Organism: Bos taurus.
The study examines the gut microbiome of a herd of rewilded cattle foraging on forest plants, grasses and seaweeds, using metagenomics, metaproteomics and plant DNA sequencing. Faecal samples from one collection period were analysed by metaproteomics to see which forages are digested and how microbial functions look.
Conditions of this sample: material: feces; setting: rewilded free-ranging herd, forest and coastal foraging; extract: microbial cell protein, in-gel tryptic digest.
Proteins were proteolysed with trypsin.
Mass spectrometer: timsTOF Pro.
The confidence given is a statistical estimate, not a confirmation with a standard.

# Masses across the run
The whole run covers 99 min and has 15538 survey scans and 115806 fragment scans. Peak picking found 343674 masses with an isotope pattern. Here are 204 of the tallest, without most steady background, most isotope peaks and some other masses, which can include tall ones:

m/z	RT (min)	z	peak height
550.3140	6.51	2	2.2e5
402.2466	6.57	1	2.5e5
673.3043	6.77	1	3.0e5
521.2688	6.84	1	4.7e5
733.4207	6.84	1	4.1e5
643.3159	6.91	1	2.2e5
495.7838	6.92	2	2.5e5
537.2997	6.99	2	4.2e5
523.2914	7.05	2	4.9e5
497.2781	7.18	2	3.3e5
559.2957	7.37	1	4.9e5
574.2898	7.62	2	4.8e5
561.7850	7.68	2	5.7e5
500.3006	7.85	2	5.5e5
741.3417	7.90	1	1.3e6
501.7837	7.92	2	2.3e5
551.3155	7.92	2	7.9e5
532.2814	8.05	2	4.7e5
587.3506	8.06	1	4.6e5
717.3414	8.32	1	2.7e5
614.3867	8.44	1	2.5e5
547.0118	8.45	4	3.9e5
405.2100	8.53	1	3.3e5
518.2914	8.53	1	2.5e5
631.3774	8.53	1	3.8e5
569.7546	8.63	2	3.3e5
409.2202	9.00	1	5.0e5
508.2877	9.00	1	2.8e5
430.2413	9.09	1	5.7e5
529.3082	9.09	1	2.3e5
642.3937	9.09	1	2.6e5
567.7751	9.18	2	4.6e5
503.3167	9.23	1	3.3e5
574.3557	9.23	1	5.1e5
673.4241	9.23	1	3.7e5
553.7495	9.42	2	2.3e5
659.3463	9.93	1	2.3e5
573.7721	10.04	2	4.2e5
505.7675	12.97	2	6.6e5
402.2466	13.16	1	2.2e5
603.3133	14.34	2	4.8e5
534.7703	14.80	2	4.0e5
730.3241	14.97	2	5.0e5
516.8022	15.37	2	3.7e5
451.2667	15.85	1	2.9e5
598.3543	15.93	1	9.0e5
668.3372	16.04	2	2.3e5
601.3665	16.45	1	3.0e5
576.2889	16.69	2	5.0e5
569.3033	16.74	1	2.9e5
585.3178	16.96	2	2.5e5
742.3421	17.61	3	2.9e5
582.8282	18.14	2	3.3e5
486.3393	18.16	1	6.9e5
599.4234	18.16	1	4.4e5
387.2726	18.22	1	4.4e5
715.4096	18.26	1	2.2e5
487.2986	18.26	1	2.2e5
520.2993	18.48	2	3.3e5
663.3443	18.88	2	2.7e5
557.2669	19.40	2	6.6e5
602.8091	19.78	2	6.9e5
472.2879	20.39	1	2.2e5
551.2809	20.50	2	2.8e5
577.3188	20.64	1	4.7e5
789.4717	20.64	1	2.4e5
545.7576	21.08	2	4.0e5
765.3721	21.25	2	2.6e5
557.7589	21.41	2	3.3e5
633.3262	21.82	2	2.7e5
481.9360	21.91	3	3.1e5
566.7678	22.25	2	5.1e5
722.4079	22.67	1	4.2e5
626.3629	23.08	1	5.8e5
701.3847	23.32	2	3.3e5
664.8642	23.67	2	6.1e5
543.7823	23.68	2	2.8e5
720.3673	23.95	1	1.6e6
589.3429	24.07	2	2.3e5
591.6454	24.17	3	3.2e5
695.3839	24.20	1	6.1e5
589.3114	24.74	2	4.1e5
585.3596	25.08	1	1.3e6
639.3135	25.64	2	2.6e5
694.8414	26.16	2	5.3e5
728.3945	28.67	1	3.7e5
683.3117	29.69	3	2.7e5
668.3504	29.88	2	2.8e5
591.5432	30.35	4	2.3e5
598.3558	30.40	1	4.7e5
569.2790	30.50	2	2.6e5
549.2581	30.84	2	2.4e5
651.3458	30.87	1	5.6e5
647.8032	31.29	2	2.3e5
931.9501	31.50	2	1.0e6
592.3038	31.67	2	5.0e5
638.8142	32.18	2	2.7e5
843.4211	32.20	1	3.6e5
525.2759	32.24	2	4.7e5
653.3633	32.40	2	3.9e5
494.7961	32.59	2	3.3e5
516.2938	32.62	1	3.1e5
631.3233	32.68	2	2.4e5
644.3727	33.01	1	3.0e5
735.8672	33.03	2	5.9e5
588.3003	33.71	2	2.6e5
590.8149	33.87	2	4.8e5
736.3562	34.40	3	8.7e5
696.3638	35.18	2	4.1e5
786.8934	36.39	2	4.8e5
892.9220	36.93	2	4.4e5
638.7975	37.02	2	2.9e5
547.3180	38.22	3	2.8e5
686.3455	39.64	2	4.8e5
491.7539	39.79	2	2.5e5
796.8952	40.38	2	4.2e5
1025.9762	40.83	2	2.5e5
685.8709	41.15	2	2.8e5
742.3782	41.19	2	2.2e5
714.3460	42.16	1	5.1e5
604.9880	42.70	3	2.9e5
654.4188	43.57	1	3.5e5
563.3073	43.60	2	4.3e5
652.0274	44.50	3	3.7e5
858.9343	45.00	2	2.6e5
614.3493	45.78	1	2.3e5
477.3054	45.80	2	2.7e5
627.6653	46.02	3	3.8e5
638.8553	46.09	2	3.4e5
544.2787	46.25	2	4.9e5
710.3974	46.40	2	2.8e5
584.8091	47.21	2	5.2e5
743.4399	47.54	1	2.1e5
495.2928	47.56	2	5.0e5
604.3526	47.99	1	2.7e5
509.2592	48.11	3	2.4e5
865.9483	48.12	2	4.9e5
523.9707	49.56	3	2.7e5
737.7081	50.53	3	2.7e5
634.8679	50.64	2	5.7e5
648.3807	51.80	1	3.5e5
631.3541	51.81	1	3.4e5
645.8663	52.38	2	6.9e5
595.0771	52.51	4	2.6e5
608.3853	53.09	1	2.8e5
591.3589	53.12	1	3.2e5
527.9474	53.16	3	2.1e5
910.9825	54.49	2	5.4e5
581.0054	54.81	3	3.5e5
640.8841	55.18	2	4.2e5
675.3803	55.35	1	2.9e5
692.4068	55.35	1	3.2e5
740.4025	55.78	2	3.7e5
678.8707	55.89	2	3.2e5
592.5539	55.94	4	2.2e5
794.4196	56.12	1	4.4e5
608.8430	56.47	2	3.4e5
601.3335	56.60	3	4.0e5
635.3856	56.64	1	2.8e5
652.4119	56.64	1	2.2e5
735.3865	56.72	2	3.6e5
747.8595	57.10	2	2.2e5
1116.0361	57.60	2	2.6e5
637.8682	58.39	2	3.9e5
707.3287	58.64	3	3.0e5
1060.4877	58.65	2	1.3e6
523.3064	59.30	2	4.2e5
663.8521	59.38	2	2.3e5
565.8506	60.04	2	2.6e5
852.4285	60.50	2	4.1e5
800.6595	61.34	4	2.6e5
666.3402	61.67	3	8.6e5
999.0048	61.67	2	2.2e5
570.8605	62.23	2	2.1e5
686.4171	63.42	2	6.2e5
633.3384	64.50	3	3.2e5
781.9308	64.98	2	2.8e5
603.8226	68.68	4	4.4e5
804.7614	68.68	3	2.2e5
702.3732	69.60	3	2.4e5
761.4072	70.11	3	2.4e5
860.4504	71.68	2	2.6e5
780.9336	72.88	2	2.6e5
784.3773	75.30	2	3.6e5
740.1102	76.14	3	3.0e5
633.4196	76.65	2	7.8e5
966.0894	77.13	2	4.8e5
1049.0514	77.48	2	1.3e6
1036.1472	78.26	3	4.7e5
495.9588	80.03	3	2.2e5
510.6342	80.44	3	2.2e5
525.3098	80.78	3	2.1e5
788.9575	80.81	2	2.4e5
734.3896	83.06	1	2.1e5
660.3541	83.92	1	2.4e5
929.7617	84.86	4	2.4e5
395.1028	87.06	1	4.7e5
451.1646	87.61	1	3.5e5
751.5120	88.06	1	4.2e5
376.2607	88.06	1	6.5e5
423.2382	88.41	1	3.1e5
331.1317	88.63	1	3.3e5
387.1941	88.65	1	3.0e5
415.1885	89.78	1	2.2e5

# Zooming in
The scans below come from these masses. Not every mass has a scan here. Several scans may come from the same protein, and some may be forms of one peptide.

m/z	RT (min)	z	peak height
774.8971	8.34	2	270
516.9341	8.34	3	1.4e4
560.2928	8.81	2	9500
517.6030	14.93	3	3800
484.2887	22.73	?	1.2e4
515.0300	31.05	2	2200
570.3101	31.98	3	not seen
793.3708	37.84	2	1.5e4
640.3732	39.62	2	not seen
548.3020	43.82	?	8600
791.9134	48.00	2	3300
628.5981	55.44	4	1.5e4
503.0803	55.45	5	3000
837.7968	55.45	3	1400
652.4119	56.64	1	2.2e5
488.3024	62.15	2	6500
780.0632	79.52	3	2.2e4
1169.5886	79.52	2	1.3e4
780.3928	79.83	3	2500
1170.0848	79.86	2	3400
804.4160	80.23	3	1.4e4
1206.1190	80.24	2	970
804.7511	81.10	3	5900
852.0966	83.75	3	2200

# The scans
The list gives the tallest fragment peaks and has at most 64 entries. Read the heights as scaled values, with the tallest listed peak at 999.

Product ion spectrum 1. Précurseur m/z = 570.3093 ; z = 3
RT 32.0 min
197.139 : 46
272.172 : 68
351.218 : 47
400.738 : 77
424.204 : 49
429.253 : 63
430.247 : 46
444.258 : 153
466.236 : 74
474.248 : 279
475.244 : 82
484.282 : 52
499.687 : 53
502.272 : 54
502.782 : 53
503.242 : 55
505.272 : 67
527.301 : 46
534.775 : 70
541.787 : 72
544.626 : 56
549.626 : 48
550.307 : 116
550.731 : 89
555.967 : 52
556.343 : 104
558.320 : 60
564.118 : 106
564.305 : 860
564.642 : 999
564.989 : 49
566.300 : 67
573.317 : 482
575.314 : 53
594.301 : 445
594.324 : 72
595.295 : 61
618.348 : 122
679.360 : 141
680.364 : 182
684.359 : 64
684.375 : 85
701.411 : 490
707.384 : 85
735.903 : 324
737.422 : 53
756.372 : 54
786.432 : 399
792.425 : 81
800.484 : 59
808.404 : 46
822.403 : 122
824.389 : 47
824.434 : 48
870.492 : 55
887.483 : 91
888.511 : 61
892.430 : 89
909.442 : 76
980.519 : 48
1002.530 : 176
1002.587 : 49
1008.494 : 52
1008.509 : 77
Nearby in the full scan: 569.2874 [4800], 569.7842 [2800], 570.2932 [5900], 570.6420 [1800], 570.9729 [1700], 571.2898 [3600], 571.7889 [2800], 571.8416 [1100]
Peptide: HTLNQIDSVKVW[Oxidation]PR (0.90)
Matched peaks: 272.172 (y2+) | 474.248 (y3+) | 573.317 (y4+) | 701.411 (y5+) | 800.484 (y6+) | 400.738 (y6++) | 444.258 (y7++) | 1002.530 (y8+) | 558.320 (y9++) | 679.360 (y11++) | 735.903 (y12++) | 786.432 (y13++) | 466.236 (b4+) | 594.301 (b5+) | 707.384 (b6+) | 822.403 (b7+) | 909.442 (b8+) | 1008.509 (b9+) | 618.348 (b11++) | 684.375 (y5-NH3+) | 870.492 (y7-NH3+) | 892.430 (b8-NH3+) | 980.519 (a9+) | 564.305 (parent-H2O+++) | 564.642 (parent-NH3+++) | 430.247 (internal-KVW[Oxidation]) | 527.301 (internal-KVW[Oxidation]P)

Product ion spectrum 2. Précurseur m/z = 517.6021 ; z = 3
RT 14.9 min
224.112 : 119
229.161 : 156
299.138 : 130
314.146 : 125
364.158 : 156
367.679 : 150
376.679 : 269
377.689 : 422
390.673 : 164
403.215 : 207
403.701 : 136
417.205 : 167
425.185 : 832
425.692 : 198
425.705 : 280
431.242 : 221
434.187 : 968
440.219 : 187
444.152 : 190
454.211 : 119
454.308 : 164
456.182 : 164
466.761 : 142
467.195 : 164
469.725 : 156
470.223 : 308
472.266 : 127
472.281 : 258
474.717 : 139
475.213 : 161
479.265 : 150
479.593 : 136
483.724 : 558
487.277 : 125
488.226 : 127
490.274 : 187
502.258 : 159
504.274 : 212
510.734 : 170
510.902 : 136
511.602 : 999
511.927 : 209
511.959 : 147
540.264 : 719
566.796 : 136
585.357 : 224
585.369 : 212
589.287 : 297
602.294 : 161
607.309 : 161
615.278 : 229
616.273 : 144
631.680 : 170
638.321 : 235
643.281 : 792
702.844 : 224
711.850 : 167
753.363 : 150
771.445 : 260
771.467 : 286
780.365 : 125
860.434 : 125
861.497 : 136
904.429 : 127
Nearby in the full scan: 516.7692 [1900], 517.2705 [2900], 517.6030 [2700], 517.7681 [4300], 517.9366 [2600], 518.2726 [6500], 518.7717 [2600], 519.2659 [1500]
Peptide: DERNQHSVLPVEK (0.99)
Matched peaks: 472.281 (y4+) | 585.357 (y5+) | 771.467 (y7+) | 643.281 (b5+) | 390.673 (b6++) | 434.187 (b7++) | 483.724 (b8++) | 540.264 (b9++) | 638.321 (b11++) | 702.844 (b12++) | 425.185 (b7-H2O++) | 474.717 (b8-H2O++) | 475.213 (b8-NH3++) | 511.602 (parent-H2O+++) | 511.927 (parent-NH3+++)

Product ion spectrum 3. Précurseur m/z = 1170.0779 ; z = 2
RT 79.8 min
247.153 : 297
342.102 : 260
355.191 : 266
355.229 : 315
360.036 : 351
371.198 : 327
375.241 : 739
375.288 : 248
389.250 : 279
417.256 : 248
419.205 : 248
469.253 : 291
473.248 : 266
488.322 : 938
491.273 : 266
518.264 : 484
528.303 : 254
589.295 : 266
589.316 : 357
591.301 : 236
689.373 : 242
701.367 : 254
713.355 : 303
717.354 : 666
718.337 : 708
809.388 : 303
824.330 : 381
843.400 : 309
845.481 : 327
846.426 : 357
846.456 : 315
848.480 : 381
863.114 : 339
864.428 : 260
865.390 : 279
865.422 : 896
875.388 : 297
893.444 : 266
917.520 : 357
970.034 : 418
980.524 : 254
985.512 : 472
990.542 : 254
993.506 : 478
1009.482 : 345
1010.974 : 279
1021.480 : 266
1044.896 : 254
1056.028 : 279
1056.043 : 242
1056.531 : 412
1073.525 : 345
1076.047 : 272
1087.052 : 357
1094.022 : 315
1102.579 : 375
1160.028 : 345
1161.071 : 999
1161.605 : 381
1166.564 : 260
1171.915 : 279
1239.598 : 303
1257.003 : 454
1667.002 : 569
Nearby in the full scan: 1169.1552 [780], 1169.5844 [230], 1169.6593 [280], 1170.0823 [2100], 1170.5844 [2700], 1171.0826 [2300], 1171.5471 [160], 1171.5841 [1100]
Peptide: EVAAFAQ[Deamidated]FGSDLDAATQQLLSR (0.15); else EVAAFAQFGSDLDAATQQLLSR selected as M+1 (0.15)
Matched peaks, assuming the first: 375.241 (y3+) | 488.322 (y4+) | 845.481 (y7+) | 1102.579 (y10+) | 1056.028 (y20++) | 371.198 (b4+) | 518.264 (b5+) | 589.295 (b6+) | 718.337 (b7+) | 865.422 (b8+) | 1009.482 (b10+) | 1161.071 (parent-H2O++) | 1056.531 (y20++ isotope)

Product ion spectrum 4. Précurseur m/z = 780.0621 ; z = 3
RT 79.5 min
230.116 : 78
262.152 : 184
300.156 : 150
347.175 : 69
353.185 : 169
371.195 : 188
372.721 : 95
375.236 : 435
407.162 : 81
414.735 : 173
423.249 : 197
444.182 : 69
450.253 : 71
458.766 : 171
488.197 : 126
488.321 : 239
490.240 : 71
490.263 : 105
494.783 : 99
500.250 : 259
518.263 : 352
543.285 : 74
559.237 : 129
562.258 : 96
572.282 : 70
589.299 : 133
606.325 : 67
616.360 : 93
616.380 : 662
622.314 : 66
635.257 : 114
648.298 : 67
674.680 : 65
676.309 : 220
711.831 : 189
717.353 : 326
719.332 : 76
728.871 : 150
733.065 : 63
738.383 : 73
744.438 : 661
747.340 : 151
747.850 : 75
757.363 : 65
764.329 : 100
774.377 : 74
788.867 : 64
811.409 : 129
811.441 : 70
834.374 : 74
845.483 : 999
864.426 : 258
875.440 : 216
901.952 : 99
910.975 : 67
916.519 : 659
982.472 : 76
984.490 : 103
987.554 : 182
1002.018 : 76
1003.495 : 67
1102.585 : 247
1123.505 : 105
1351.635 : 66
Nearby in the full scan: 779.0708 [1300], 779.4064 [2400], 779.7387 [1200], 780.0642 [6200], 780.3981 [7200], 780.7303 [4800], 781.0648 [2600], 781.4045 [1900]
Peptide: EVAAFAQFGSDLDAATQQLLSR (0.99)
Matched peaks: 262.152 (y2+) | 375.236 (y3+) | 488.321 (y4+) | 616.380 (y5+) | 744.438 (y6+) | 372.721 (y6++) | 845.483 (y7+) | 423.249 (y7++) | 916.519 (y8+) | 458.766 (y8++) | 987.554 (y9+) | 1102.585 (y10+) | 811.409 (y15++) | 875.440 (y16++) | 910.975 (y17++) | 984.490 (y18++) | 300.156 (b3+) | 371.195 (b4+) | 518.263 (b5+) | 589.299 (b6+) | 717.353 (b7+) | 864.426 (b8+) | 1123.505 (b11+) | 1351.635 (b13+) | 414.735 (y7-NH3++) | 450.253 (y8-NH3++) | 543.285 (y10-NH3++) | 728.871 (y14-H2O++) | 901.952 (y17-H2O++) | 353.185 (b4-H2O+) | 500.250 (b5-H2O+) | 490.263 (a5+) | 774.377 (parent-NH3+++) | 230.116 (internal-TQ)

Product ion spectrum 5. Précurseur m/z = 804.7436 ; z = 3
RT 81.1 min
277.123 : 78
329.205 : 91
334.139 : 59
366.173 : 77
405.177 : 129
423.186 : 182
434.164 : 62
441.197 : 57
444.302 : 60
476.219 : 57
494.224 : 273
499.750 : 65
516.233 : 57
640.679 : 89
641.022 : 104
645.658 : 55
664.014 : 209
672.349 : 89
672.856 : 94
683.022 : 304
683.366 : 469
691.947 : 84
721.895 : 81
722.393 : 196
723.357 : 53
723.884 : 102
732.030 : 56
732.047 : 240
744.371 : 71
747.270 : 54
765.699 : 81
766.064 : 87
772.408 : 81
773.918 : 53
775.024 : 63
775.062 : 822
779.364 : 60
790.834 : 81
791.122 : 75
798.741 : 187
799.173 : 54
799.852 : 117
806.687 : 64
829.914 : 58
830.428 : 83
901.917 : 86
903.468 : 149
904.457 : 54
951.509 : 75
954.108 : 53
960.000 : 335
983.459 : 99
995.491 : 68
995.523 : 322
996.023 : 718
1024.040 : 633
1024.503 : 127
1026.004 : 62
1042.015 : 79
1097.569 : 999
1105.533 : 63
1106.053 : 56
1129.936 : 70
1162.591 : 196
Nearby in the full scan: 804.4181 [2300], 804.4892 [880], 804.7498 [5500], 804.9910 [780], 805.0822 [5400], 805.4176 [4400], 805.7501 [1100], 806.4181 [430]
Peptide: ISEESDAKLKEIVTN[Deamidated]FLAGFEA (0.85)
Matched peaks: 366.173 (y3+) | 423.186 (y4+) | 494.224 (y5+) | 1042.015 (y19++) | 672.349 (b12++) | 721.895 (b13++) | 772.408 (b14++) | 829.914 (b15++) | 903.468 (b16++) | 960.000 (b17++) | 995.523 (b18++) | 1024.040 (b19++) | 1097.569 (b20++) | 405.177 (y4-H2O+) | 476.219 (y5-H2O+) | 441.197 (b4-H2O+) | 951.509 (b17-NH3++) | 798.741 (parent-H2O+++) | 334.139 (internal-GFE) | 672.856 (b12++ isotope) | 996.023 (b18++ isotope)

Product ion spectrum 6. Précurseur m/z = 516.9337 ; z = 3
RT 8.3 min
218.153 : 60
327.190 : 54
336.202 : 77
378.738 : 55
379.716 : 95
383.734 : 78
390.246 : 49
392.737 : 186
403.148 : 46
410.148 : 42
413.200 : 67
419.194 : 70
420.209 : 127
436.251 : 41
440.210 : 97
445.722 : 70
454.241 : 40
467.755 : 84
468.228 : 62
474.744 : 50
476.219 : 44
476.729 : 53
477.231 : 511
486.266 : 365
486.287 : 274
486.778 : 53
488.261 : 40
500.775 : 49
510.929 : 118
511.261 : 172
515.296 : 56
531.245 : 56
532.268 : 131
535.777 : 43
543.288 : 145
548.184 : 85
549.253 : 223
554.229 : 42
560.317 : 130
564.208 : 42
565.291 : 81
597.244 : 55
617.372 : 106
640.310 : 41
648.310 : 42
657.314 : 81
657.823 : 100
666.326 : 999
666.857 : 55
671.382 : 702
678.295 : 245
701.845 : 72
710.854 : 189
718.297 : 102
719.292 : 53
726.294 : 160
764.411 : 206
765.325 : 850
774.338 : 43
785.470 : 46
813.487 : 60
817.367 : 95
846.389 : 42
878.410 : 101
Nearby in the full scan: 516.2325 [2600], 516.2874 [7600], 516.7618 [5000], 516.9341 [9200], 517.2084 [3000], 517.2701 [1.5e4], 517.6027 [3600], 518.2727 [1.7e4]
Peptide: IRTDGKISEESDAK (0.99)
Matched peaks: 218.153 (y2+) | 420.209 (y4+) | 549.253 (y5+) | 678.295 (y6+) | 765.325 (y7+) | 878.410 (y8+) | 532.268 (y10++) | 640.310 (y12++) | 486.266 (b4+) | 543.288 (b5+) | 671.382 (b6+) | 392.737 (b7++) | 436.251 (b8++) | 500.775 (b9++) | 565.291 (b10++) | 666.326 (b12++) | 701.845 (b13++) | 531.245 (y5-H2O+) | 327.190 (b6-H2O++) | 383.734 (b7-H2O++) | 657.314 (b12-H2O++) | 515.296 (a5+) | 510.929 (parent-H2O+++) | 511.261 (parent-NH3+++) | 403.148 (internal-ESDA)

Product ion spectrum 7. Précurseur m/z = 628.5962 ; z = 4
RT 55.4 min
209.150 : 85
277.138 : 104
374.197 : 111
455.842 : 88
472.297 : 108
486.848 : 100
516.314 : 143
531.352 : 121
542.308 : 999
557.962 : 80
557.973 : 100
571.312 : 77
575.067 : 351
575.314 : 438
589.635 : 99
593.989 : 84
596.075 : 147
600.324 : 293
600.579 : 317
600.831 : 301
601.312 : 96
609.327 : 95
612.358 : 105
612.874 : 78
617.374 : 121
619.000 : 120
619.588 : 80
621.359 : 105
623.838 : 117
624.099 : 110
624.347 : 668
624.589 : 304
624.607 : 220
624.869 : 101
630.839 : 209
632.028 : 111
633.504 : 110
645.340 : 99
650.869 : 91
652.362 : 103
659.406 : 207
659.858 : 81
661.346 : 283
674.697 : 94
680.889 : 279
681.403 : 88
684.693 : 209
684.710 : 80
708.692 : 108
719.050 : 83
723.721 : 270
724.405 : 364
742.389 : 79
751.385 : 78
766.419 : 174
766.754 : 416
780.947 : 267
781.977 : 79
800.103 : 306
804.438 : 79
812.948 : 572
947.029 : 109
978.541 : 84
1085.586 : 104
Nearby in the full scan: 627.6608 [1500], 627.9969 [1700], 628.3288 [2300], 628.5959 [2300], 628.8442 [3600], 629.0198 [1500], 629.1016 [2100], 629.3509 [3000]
Peptide: ITKFENAFLSHVISQHQALLSK (0.99)
Matched peaks: 531.352 (y5+) | 659.406 (y6+) | 612.358 (y11++) | 680.889 (y12++) | 724.405 (y13++) | 780.947 (y14++) | 947.029 (y17++) | 674.697 (y18+++) | 723.721 (y19+++) | 766.419 (y20+++) | 575.067 (y20++++) | 800.103 (y21+++) | 600.324 (y21++++) | 684.693 (b18+++) | 472.297 (b4-H2O+) | 624.099 (parent-H2O++++) | 624.347 (parent-NH3++++) | 575.314 (y20++++ isotope) | 600.579 (y21++++ isotope) | 600.831 (y21++++ 2nd isotope) | 766.754 (y20+++ isotope)

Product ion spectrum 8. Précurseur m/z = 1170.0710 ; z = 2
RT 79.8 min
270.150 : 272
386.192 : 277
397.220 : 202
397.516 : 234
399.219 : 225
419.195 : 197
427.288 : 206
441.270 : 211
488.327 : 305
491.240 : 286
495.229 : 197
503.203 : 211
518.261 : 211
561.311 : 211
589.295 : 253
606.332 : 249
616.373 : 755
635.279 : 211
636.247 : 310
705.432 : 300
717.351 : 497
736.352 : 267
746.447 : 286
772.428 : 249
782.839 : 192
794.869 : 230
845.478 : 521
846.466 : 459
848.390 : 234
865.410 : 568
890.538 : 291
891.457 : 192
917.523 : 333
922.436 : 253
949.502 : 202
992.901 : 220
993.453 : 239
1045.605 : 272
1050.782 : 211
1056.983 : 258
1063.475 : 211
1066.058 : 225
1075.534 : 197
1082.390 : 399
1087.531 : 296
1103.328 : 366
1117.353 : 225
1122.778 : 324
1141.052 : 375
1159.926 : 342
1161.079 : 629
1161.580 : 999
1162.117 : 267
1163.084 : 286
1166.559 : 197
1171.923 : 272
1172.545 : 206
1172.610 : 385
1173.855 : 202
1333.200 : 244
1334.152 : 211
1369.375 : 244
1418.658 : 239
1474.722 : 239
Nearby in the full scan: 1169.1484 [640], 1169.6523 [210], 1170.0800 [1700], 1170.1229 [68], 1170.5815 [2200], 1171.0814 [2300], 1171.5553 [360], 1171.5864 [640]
Peptide: unidentified

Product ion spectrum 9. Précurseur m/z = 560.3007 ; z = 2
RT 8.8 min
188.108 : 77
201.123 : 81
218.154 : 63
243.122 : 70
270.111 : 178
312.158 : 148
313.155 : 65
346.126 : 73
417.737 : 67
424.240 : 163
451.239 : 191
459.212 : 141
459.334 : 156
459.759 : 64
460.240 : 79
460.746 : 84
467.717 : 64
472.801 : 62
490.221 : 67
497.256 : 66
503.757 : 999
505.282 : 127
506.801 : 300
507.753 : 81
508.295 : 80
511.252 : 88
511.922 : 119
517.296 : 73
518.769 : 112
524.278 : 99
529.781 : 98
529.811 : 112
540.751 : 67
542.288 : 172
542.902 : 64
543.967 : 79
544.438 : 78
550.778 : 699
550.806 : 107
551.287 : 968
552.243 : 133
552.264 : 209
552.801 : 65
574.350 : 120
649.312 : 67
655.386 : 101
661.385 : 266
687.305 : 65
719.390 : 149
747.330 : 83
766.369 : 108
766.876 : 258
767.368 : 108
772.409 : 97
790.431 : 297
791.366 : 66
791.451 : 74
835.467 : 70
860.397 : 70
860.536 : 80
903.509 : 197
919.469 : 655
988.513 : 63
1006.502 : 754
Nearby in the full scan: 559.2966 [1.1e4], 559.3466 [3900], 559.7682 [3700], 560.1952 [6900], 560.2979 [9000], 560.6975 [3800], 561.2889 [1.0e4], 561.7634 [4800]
Peptide: ISEESDAKLK (0.99)
Matched peaks: 459.334 (y4+) | 574.350 (y5+) | 661.385 (y6+) | 790.431 (y7+) | 919.469 (y8+) | 460.240 (y8++) | 1006.502 (y9+) | 503.757 (y9++) | 201.123 (b2+) | 459.212 (b4+) | 860.397 (b8+) | 772.409 (y7-H2O+) | 451.239 (y8-H2O++) | 312.158 (b3-H2O+) | 551.287 (parent-H2O++) | 346.126 (internal-SEE) | 460.746 (y8++ isotope)

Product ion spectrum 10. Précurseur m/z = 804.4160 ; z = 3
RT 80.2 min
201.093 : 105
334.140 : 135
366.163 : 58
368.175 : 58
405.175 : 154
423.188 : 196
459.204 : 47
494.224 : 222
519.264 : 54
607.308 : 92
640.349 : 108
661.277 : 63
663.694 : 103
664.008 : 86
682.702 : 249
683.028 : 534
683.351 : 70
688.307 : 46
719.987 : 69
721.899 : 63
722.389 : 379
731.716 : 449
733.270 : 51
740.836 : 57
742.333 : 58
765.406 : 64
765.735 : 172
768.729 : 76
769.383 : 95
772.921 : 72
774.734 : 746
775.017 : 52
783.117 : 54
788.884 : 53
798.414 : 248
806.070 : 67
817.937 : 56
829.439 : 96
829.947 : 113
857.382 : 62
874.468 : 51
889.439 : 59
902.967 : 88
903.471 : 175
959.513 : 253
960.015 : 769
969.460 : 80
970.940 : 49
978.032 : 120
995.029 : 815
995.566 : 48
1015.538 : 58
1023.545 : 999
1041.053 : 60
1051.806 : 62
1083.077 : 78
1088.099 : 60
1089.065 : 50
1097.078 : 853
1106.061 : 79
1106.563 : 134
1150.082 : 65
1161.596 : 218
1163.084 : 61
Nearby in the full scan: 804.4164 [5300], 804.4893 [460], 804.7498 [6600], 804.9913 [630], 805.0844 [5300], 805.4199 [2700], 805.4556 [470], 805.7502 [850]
Against scan 5, the neutral mass is about 0.98 Da lighter. Shared peaks include scan 5's b13++, y4+ and y5+. Moved by the same mass, divided by the ion's charge: scan 5's b15++ to 829.439, b16++ to 902.967, b17++ to 959.513, b18++ to 995.029, b19++ to 1023.545.
Peptide: ISEESDAKLKEIVTNFLAGFEA (0.99)
Matched peaks: 366.163 (y3+) | 423.188 (y4+) | 494.224 (y5+) | 607.308 (y6+) | 969.460 (y9+) | 1106.061 (y20++) | 459.204 (b4+) | 661.277 (b6+) | 721.899 (b13++) | 829.439 (b15++) | 902.967 (b16++) | 959.513 (b17++) | 995.029 (b18++) | 1023.545 (b19++) | 1097.078 (b20++) | 1161.596 (b21++) | 405.175 (y4-H2O+) | 798.414 (parent-H2O+++) | 334.140 (internal-GFE) | 829.947 (b15++ isotope) | 903.471 (b16++ isotope) | 1106.563 (y20++ isotope)

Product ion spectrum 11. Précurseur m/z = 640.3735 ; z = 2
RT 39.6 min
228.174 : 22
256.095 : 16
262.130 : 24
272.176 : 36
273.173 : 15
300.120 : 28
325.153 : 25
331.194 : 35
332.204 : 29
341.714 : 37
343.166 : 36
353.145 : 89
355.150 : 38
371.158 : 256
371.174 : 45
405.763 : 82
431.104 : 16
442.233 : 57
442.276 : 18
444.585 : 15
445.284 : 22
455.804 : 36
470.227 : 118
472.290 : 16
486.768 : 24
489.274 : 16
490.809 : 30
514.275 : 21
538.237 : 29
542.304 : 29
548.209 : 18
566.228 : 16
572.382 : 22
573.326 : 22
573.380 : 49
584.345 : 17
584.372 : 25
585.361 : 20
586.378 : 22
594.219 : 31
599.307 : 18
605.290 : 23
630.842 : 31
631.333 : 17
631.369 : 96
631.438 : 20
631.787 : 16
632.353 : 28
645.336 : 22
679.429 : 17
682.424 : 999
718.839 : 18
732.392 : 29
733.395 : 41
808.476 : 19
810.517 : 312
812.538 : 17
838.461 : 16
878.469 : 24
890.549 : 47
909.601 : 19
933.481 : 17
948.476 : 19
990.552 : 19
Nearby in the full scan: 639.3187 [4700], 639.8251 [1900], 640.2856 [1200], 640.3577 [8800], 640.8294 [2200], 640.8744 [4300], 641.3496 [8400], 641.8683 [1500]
Peptide: [Gln->pyro-Glu]-QTSAVKPLSLPR (0.99)
Matched peaks: 272.176 (y2+) | 472.290 (y4+) | 585.361 (y5+) | 682.424 (y6+) | 341.714 (y6++) | 810.517 (y7+) | 405.763 (y7++) | 909.601 (y8+) | 490.809 (y9++) | 300.120 (b3+) | 371.158 (b4+) | 470.227 (b5+) | 353.145 (b4-H2O+) | 878.469 (b9-NH3+) | 990.552 (b10-H2O+) | 442.233 (a5+) | 631.369 (parent-H2O++)

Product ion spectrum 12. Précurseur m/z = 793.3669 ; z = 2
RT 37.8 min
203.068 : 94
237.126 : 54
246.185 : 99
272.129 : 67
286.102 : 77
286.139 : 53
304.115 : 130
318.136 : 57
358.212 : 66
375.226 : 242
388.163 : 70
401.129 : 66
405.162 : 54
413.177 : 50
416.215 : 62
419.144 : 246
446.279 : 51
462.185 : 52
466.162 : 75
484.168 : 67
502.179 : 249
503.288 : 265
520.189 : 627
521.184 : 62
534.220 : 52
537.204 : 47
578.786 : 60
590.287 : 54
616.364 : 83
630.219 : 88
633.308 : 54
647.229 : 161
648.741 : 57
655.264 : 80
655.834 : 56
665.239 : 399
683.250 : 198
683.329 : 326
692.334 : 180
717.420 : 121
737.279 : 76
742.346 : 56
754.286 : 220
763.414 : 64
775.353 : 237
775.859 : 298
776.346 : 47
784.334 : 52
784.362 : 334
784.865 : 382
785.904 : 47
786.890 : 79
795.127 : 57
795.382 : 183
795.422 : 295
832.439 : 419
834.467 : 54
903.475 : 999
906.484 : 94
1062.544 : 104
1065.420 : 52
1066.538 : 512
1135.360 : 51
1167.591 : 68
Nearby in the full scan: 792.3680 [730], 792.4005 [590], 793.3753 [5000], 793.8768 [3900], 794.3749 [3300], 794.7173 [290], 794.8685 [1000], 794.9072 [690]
Peptide: DSTDTYADTLQEVK (0.99)
Matched peaks: 246.185 (y2+) | 375.226 (y3+) | 503.288 (y4+) | 616.364 (y5+) | 717.420 (y6+) | 832.439 (y7+) | 903.475 (y8+) | 1066.538 (y9+) | 1167.591 (y10+) | 692.334 (y12++) | 203.068 (b2+) | 304.115 (b3+) | 419.144 (b4+) | 520.189 (b5+) | 683.250 (b6+) | 754.286 (b7+) | 633.308 (y11-NH3++) | 683.329 (y12-H2O++) | 286.102 (b3-H2O+) | 401.129 (b4-H2O+) | 502.179 (b5-H2O+) | 665.239 (b6-H2O+) | 1065.420 (b10-H2O+) | 784.362 (parent-H2O++) | 784.865 (parent-NH3++) | 405.162 (internal-STDT)

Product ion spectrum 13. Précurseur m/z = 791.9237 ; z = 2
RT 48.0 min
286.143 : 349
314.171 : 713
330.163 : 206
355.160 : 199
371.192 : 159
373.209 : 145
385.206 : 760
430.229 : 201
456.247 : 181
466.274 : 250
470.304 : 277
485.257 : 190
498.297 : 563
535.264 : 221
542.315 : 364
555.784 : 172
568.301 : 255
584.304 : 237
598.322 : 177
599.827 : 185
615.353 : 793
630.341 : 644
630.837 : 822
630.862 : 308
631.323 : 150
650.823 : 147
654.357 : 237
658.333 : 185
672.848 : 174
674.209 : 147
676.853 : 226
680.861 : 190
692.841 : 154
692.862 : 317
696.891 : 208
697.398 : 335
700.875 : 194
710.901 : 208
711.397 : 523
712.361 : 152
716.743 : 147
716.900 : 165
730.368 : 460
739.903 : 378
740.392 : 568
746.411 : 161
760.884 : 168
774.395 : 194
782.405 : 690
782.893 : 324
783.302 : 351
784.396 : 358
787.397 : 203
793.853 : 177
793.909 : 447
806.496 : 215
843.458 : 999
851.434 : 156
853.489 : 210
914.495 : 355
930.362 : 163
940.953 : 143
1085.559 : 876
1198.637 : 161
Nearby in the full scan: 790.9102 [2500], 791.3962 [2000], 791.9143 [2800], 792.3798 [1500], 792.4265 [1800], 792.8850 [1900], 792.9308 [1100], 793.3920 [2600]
Peptide: VVDALGNAIDGKGPIGS (0.99)
Matched peaks: 373.209 (y4+) | 430.229 (y5+) | 615.353 (y7+) | 730.368 (y8+) | 843.458 (y9+) | 914.495 (y10+) | 1085.559 (y12+) | 1198.637 (y13+) | 599.827 (y13++) | 692.862 (y15++) | 314.171 (b3+) | 385.206 (b4+) | 498.297 (b5+) | 740.392 (b8+) | 853.489 (b9+) | 654.357 (b14++) | 710.901 (b15++) | 598.322 (y7-NH3+) | 712.361 (y8-H2O+) | 568.301 (b12-H2O++)

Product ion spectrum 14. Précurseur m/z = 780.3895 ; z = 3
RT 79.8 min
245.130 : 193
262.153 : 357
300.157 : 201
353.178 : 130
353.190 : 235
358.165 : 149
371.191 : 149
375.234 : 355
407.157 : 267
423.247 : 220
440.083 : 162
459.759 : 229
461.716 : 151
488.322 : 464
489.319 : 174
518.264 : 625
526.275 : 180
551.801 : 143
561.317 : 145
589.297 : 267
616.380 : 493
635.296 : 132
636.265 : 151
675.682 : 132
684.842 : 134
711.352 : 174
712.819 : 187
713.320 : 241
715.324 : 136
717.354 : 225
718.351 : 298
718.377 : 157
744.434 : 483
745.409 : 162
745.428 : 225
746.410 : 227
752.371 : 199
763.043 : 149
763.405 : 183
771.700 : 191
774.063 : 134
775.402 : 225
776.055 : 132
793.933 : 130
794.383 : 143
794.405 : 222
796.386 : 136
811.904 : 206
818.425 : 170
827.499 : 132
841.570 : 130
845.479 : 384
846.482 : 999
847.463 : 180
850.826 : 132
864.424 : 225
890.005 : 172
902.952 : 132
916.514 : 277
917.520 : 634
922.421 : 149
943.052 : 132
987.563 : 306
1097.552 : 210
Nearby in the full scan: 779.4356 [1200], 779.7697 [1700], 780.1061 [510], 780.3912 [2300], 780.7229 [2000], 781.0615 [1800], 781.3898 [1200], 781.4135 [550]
Peptide: EVAAFAQFGSDLDAATQQLLSR selected as M+1 (0.35); else EVAAFAQ[Deamidated]FGSDLDAATQQLLSR (0.25)
Matched peaks, assuming the first: 262.153 (y2+) | 375.234 (y3+) | 488.322 (y4+) | 616.380 (y5+) | 744.434 (y6+) | 845.479 (y7+) | 423.247 (y7++) | 916.514 (y8+) | 987.563 (y9+) | 551.801 (y10++) | 300.157 (b3+) | 371.191 (b4+) | 518.264 (b5+) | 589.297 (b6+) | 717.354 (b7+) | 864.424 (b8+) | 353.178 (b4-H2O+) | 774.063 (parent-H2O+++) | 407.157 (internal-FGSD) | 846.482 (y7+ isotope) | 917.520 (y8+ isotope)

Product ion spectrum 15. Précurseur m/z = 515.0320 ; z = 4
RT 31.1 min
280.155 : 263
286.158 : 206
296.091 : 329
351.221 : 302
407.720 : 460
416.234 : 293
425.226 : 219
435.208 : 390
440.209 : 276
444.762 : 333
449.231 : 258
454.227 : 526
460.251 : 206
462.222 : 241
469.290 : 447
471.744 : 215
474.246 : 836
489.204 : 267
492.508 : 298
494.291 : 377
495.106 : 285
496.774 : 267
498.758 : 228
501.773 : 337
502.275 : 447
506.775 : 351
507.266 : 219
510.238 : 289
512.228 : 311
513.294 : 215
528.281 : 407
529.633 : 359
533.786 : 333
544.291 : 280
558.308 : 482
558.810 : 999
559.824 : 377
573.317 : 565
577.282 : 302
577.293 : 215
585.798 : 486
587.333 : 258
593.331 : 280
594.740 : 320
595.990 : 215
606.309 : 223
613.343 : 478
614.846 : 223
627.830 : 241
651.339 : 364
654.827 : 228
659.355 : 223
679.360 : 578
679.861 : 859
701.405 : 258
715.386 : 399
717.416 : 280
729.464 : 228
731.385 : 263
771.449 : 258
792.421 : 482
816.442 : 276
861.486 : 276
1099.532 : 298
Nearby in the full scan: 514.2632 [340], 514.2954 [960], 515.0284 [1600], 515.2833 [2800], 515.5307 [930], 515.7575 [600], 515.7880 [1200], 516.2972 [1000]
Against scan 1, the neutral mass is about 348.19 Da heavier. Recurring here: that scan's y3+, y4+, y5+, y9++ and y11++.
Peptide: GYKHTLNQIDSVKVW[Oxidation]PR (0.65); else GYKHTLNQIDSVKVWP[Oxidation]R (0.05)
Matched peaks, assuming the first: 474.246 (y3+) | 573.317 (y4+) | 701.405 (y5+) | 501.773 (y8++) | 558.308 (y9++) | 679.360 (y11++) | 407.720 (b7++) | 471.744 (b8++) | 528.281 (b9++) | 585.798 (b10++) | 792.421 (b14++) | 595.990 (b15+++) | 613.343 (y10-H2O++) | 577.282 (b10-NH3++) | 679.861 (y11++ isotope)

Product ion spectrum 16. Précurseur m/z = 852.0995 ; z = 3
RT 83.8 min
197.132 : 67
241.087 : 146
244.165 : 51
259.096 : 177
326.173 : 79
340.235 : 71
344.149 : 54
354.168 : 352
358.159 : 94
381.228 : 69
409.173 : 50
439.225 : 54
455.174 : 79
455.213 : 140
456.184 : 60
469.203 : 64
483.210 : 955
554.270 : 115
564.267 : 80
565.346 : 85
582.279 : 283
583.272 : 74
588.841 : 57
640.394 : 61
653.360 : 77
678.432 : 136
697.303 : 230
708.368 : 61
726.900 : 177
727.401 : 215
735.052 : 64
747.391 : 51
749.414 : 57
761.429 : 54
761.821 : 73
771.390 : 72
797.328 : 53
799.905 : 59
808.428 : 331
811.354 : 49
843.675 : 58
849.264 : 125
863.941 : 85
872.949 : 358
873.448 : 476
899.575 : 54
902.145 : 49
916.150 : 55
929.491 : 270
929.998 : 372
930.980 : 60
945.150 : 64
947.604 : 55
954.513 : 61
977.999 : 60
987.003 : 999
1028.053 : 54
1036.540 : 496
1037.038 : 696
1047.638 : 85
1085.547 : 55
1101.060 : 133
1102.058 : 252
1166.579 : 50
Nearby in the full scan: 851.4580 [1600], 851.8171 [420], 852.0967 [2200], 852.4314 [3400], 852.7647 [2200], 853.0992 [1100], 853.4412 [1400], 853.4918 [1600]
Peptide: [Gln->pyro-Glu]-QLEEVDLEYFEEAANLLLAHPK (0.99)
Matched peaks: 244.165 (y2+) | 381.228 (y3+) | 565.346 (y5+) | 678.432 (y6+) | 1047.638 (y10+) | 588.841 (y11++) | 653.360 (y12++) | 726.900 (y13++) | 808.428 (y14++) | 872.949 (y15++) | 929.491 (y16++) | 987.003 (y17++) | 1036.540 (y18++) | 1101.060 (y19++) | 354.168 (b3+) | 483.210 (b4+) | 582.279 (b5+) | 697.303 (b6+) | 799.905 (y14-NH3++) | 863.941 (y15-H2O++) | 977.999 (y17-H2O++) | 564.267 (b5-H2O+) | 197.132 (a2+) | 326.173 (a3+) | 455.213 (a4+) | 358.159 (internal-EEV) | 727.401 (y13++ isotope) | 873.448 (y15++ isotope) | 929.998 (y16++ isotope) | 1037.038 (y18++ isotope)

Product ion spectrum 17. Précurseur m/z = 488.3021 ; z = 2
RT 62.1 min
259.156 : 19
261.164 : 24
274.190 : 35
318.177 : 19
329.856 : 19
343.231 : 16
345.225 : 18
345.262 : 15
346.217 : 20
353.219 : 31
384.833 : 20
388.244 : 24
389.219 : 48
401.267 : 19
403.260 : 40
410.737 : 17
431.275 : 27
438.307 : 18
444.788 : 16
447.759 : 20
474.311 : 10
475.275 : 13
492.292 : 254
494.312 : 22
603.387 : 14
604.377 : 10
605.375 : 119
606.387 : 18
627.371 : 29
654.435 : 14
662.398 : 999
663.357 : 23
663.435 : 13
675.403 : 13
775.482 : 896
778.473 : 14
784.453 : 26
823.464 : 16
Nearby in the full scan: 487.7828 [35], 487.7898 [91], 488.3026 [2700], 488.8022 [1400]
Peptide: VTLGLFGLR (0.99)
Matched peaks: 345.225 (y3+) | 492.292 (y4+) | 605.375 (y5+) | 662.398 (y6+) | 775.482 (y7+) | 388.244 (y7++) | 353.219 (b4-H2O+)

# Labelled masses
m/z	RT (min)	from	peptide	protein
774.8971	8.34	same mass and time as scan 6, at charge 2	IRTDGKISEESDAK	ATP5F1A
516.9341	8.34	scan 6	IRTDGKISEESDAK	ATP5F1A
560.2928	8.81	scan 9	ISEESDAKLK	ATP5F1A
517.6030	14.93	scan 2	DERNQHSVLPVEK	Bile acid-CoA:amino acid N-acyltransferase (F1MBX4)
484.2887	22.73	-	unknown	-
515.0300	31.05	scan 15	GYKHTLNQIDSVKVW[Oxidation]PR (uncertain)	AHSG, if the peptide is right
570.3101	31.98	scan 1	HTLNQIDSVKVW[Oxidation]PR	AHSG
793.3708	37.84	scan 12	DSTDTYADTLQEVK	Granzyme B (F1MTF4)
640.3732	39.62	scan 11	[Gln->pyro-Glu]-QTSAVKPLSLPR	Granzyme B (F1MTF4)
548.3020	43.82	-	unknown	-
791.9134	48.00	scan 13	VVDALGNAIDGKGPIGS	ATP5F1A
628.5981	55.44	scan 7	ITKFENAFLSHVISQHQALLSK	ATP5F1A
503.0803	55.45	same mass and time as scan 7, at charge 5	ITKFENAFLSHVISQHQALLSK	ATP5F1A
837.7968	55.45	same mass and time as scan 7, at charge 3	ITKFENAFLSHVISQHQALLSK	ATP5F1A
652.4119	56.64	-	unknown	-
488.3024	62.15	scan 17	VTLGLFGLR	GMIP
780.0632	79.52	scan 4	EVAAFAQFGSDLDAATQQLLSR	ATP5F1A
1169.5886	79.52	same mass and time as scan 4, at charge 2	EVAAFAQFGSDLDAATQQLLSR	ATP5F1A
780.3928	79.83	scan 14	EVAAFAQFGSDLDAATQQLLSR selected as M+1 (only a guess)	ATP5F1A, if the peptide is right
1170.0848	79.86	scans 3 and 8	EVAAFAQ[Deamidated]FGSDLDAATQQLLSR (only a guess)	ATP5F1A, if the peptide is right
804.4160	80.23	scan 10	ISEESDAKLKEIVTNFLAGFEA	ATP5F1A
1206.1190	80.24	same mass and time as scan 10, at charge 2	ISEESDAKLKEIVTNFLAGFEA	ATP5F1A
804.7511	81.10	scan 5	ISEESDAKLKEIVTN[Deamidated]FLAGFEA	ATP5F1A
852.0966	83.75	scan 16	[Gln->pyro-Glu]-QLEEVDLEYFEEAANLLLAHPK	Bile acid-CoA:amino acid N-acyltransferase (F1MBX4)

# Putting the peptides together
- Scans 2 and 16: 2 peptides of Bile acid-CoA:amino acid N-acyltransferase (LOC530653, F1MBX4). These scans cover residues 266-287 and 368-380 of its 484 residues.
- Scans 4, 5, 6, 7, 9, 10 and 13: 6 peptides of ATP synthase F(1) complex subunit alpha, mitochondrial (ATP5F1A, P19483). These scans cover residues 150-166, 442-463 and 504-553 of its 553 residues. Scans 3 and 14 may belong here too.
- Scans 11 and 12: 2 peptides of Granzyme B (LOC508646, F1MTF4). These scans cover residues 120-131 and 150-163 of its 246 residues.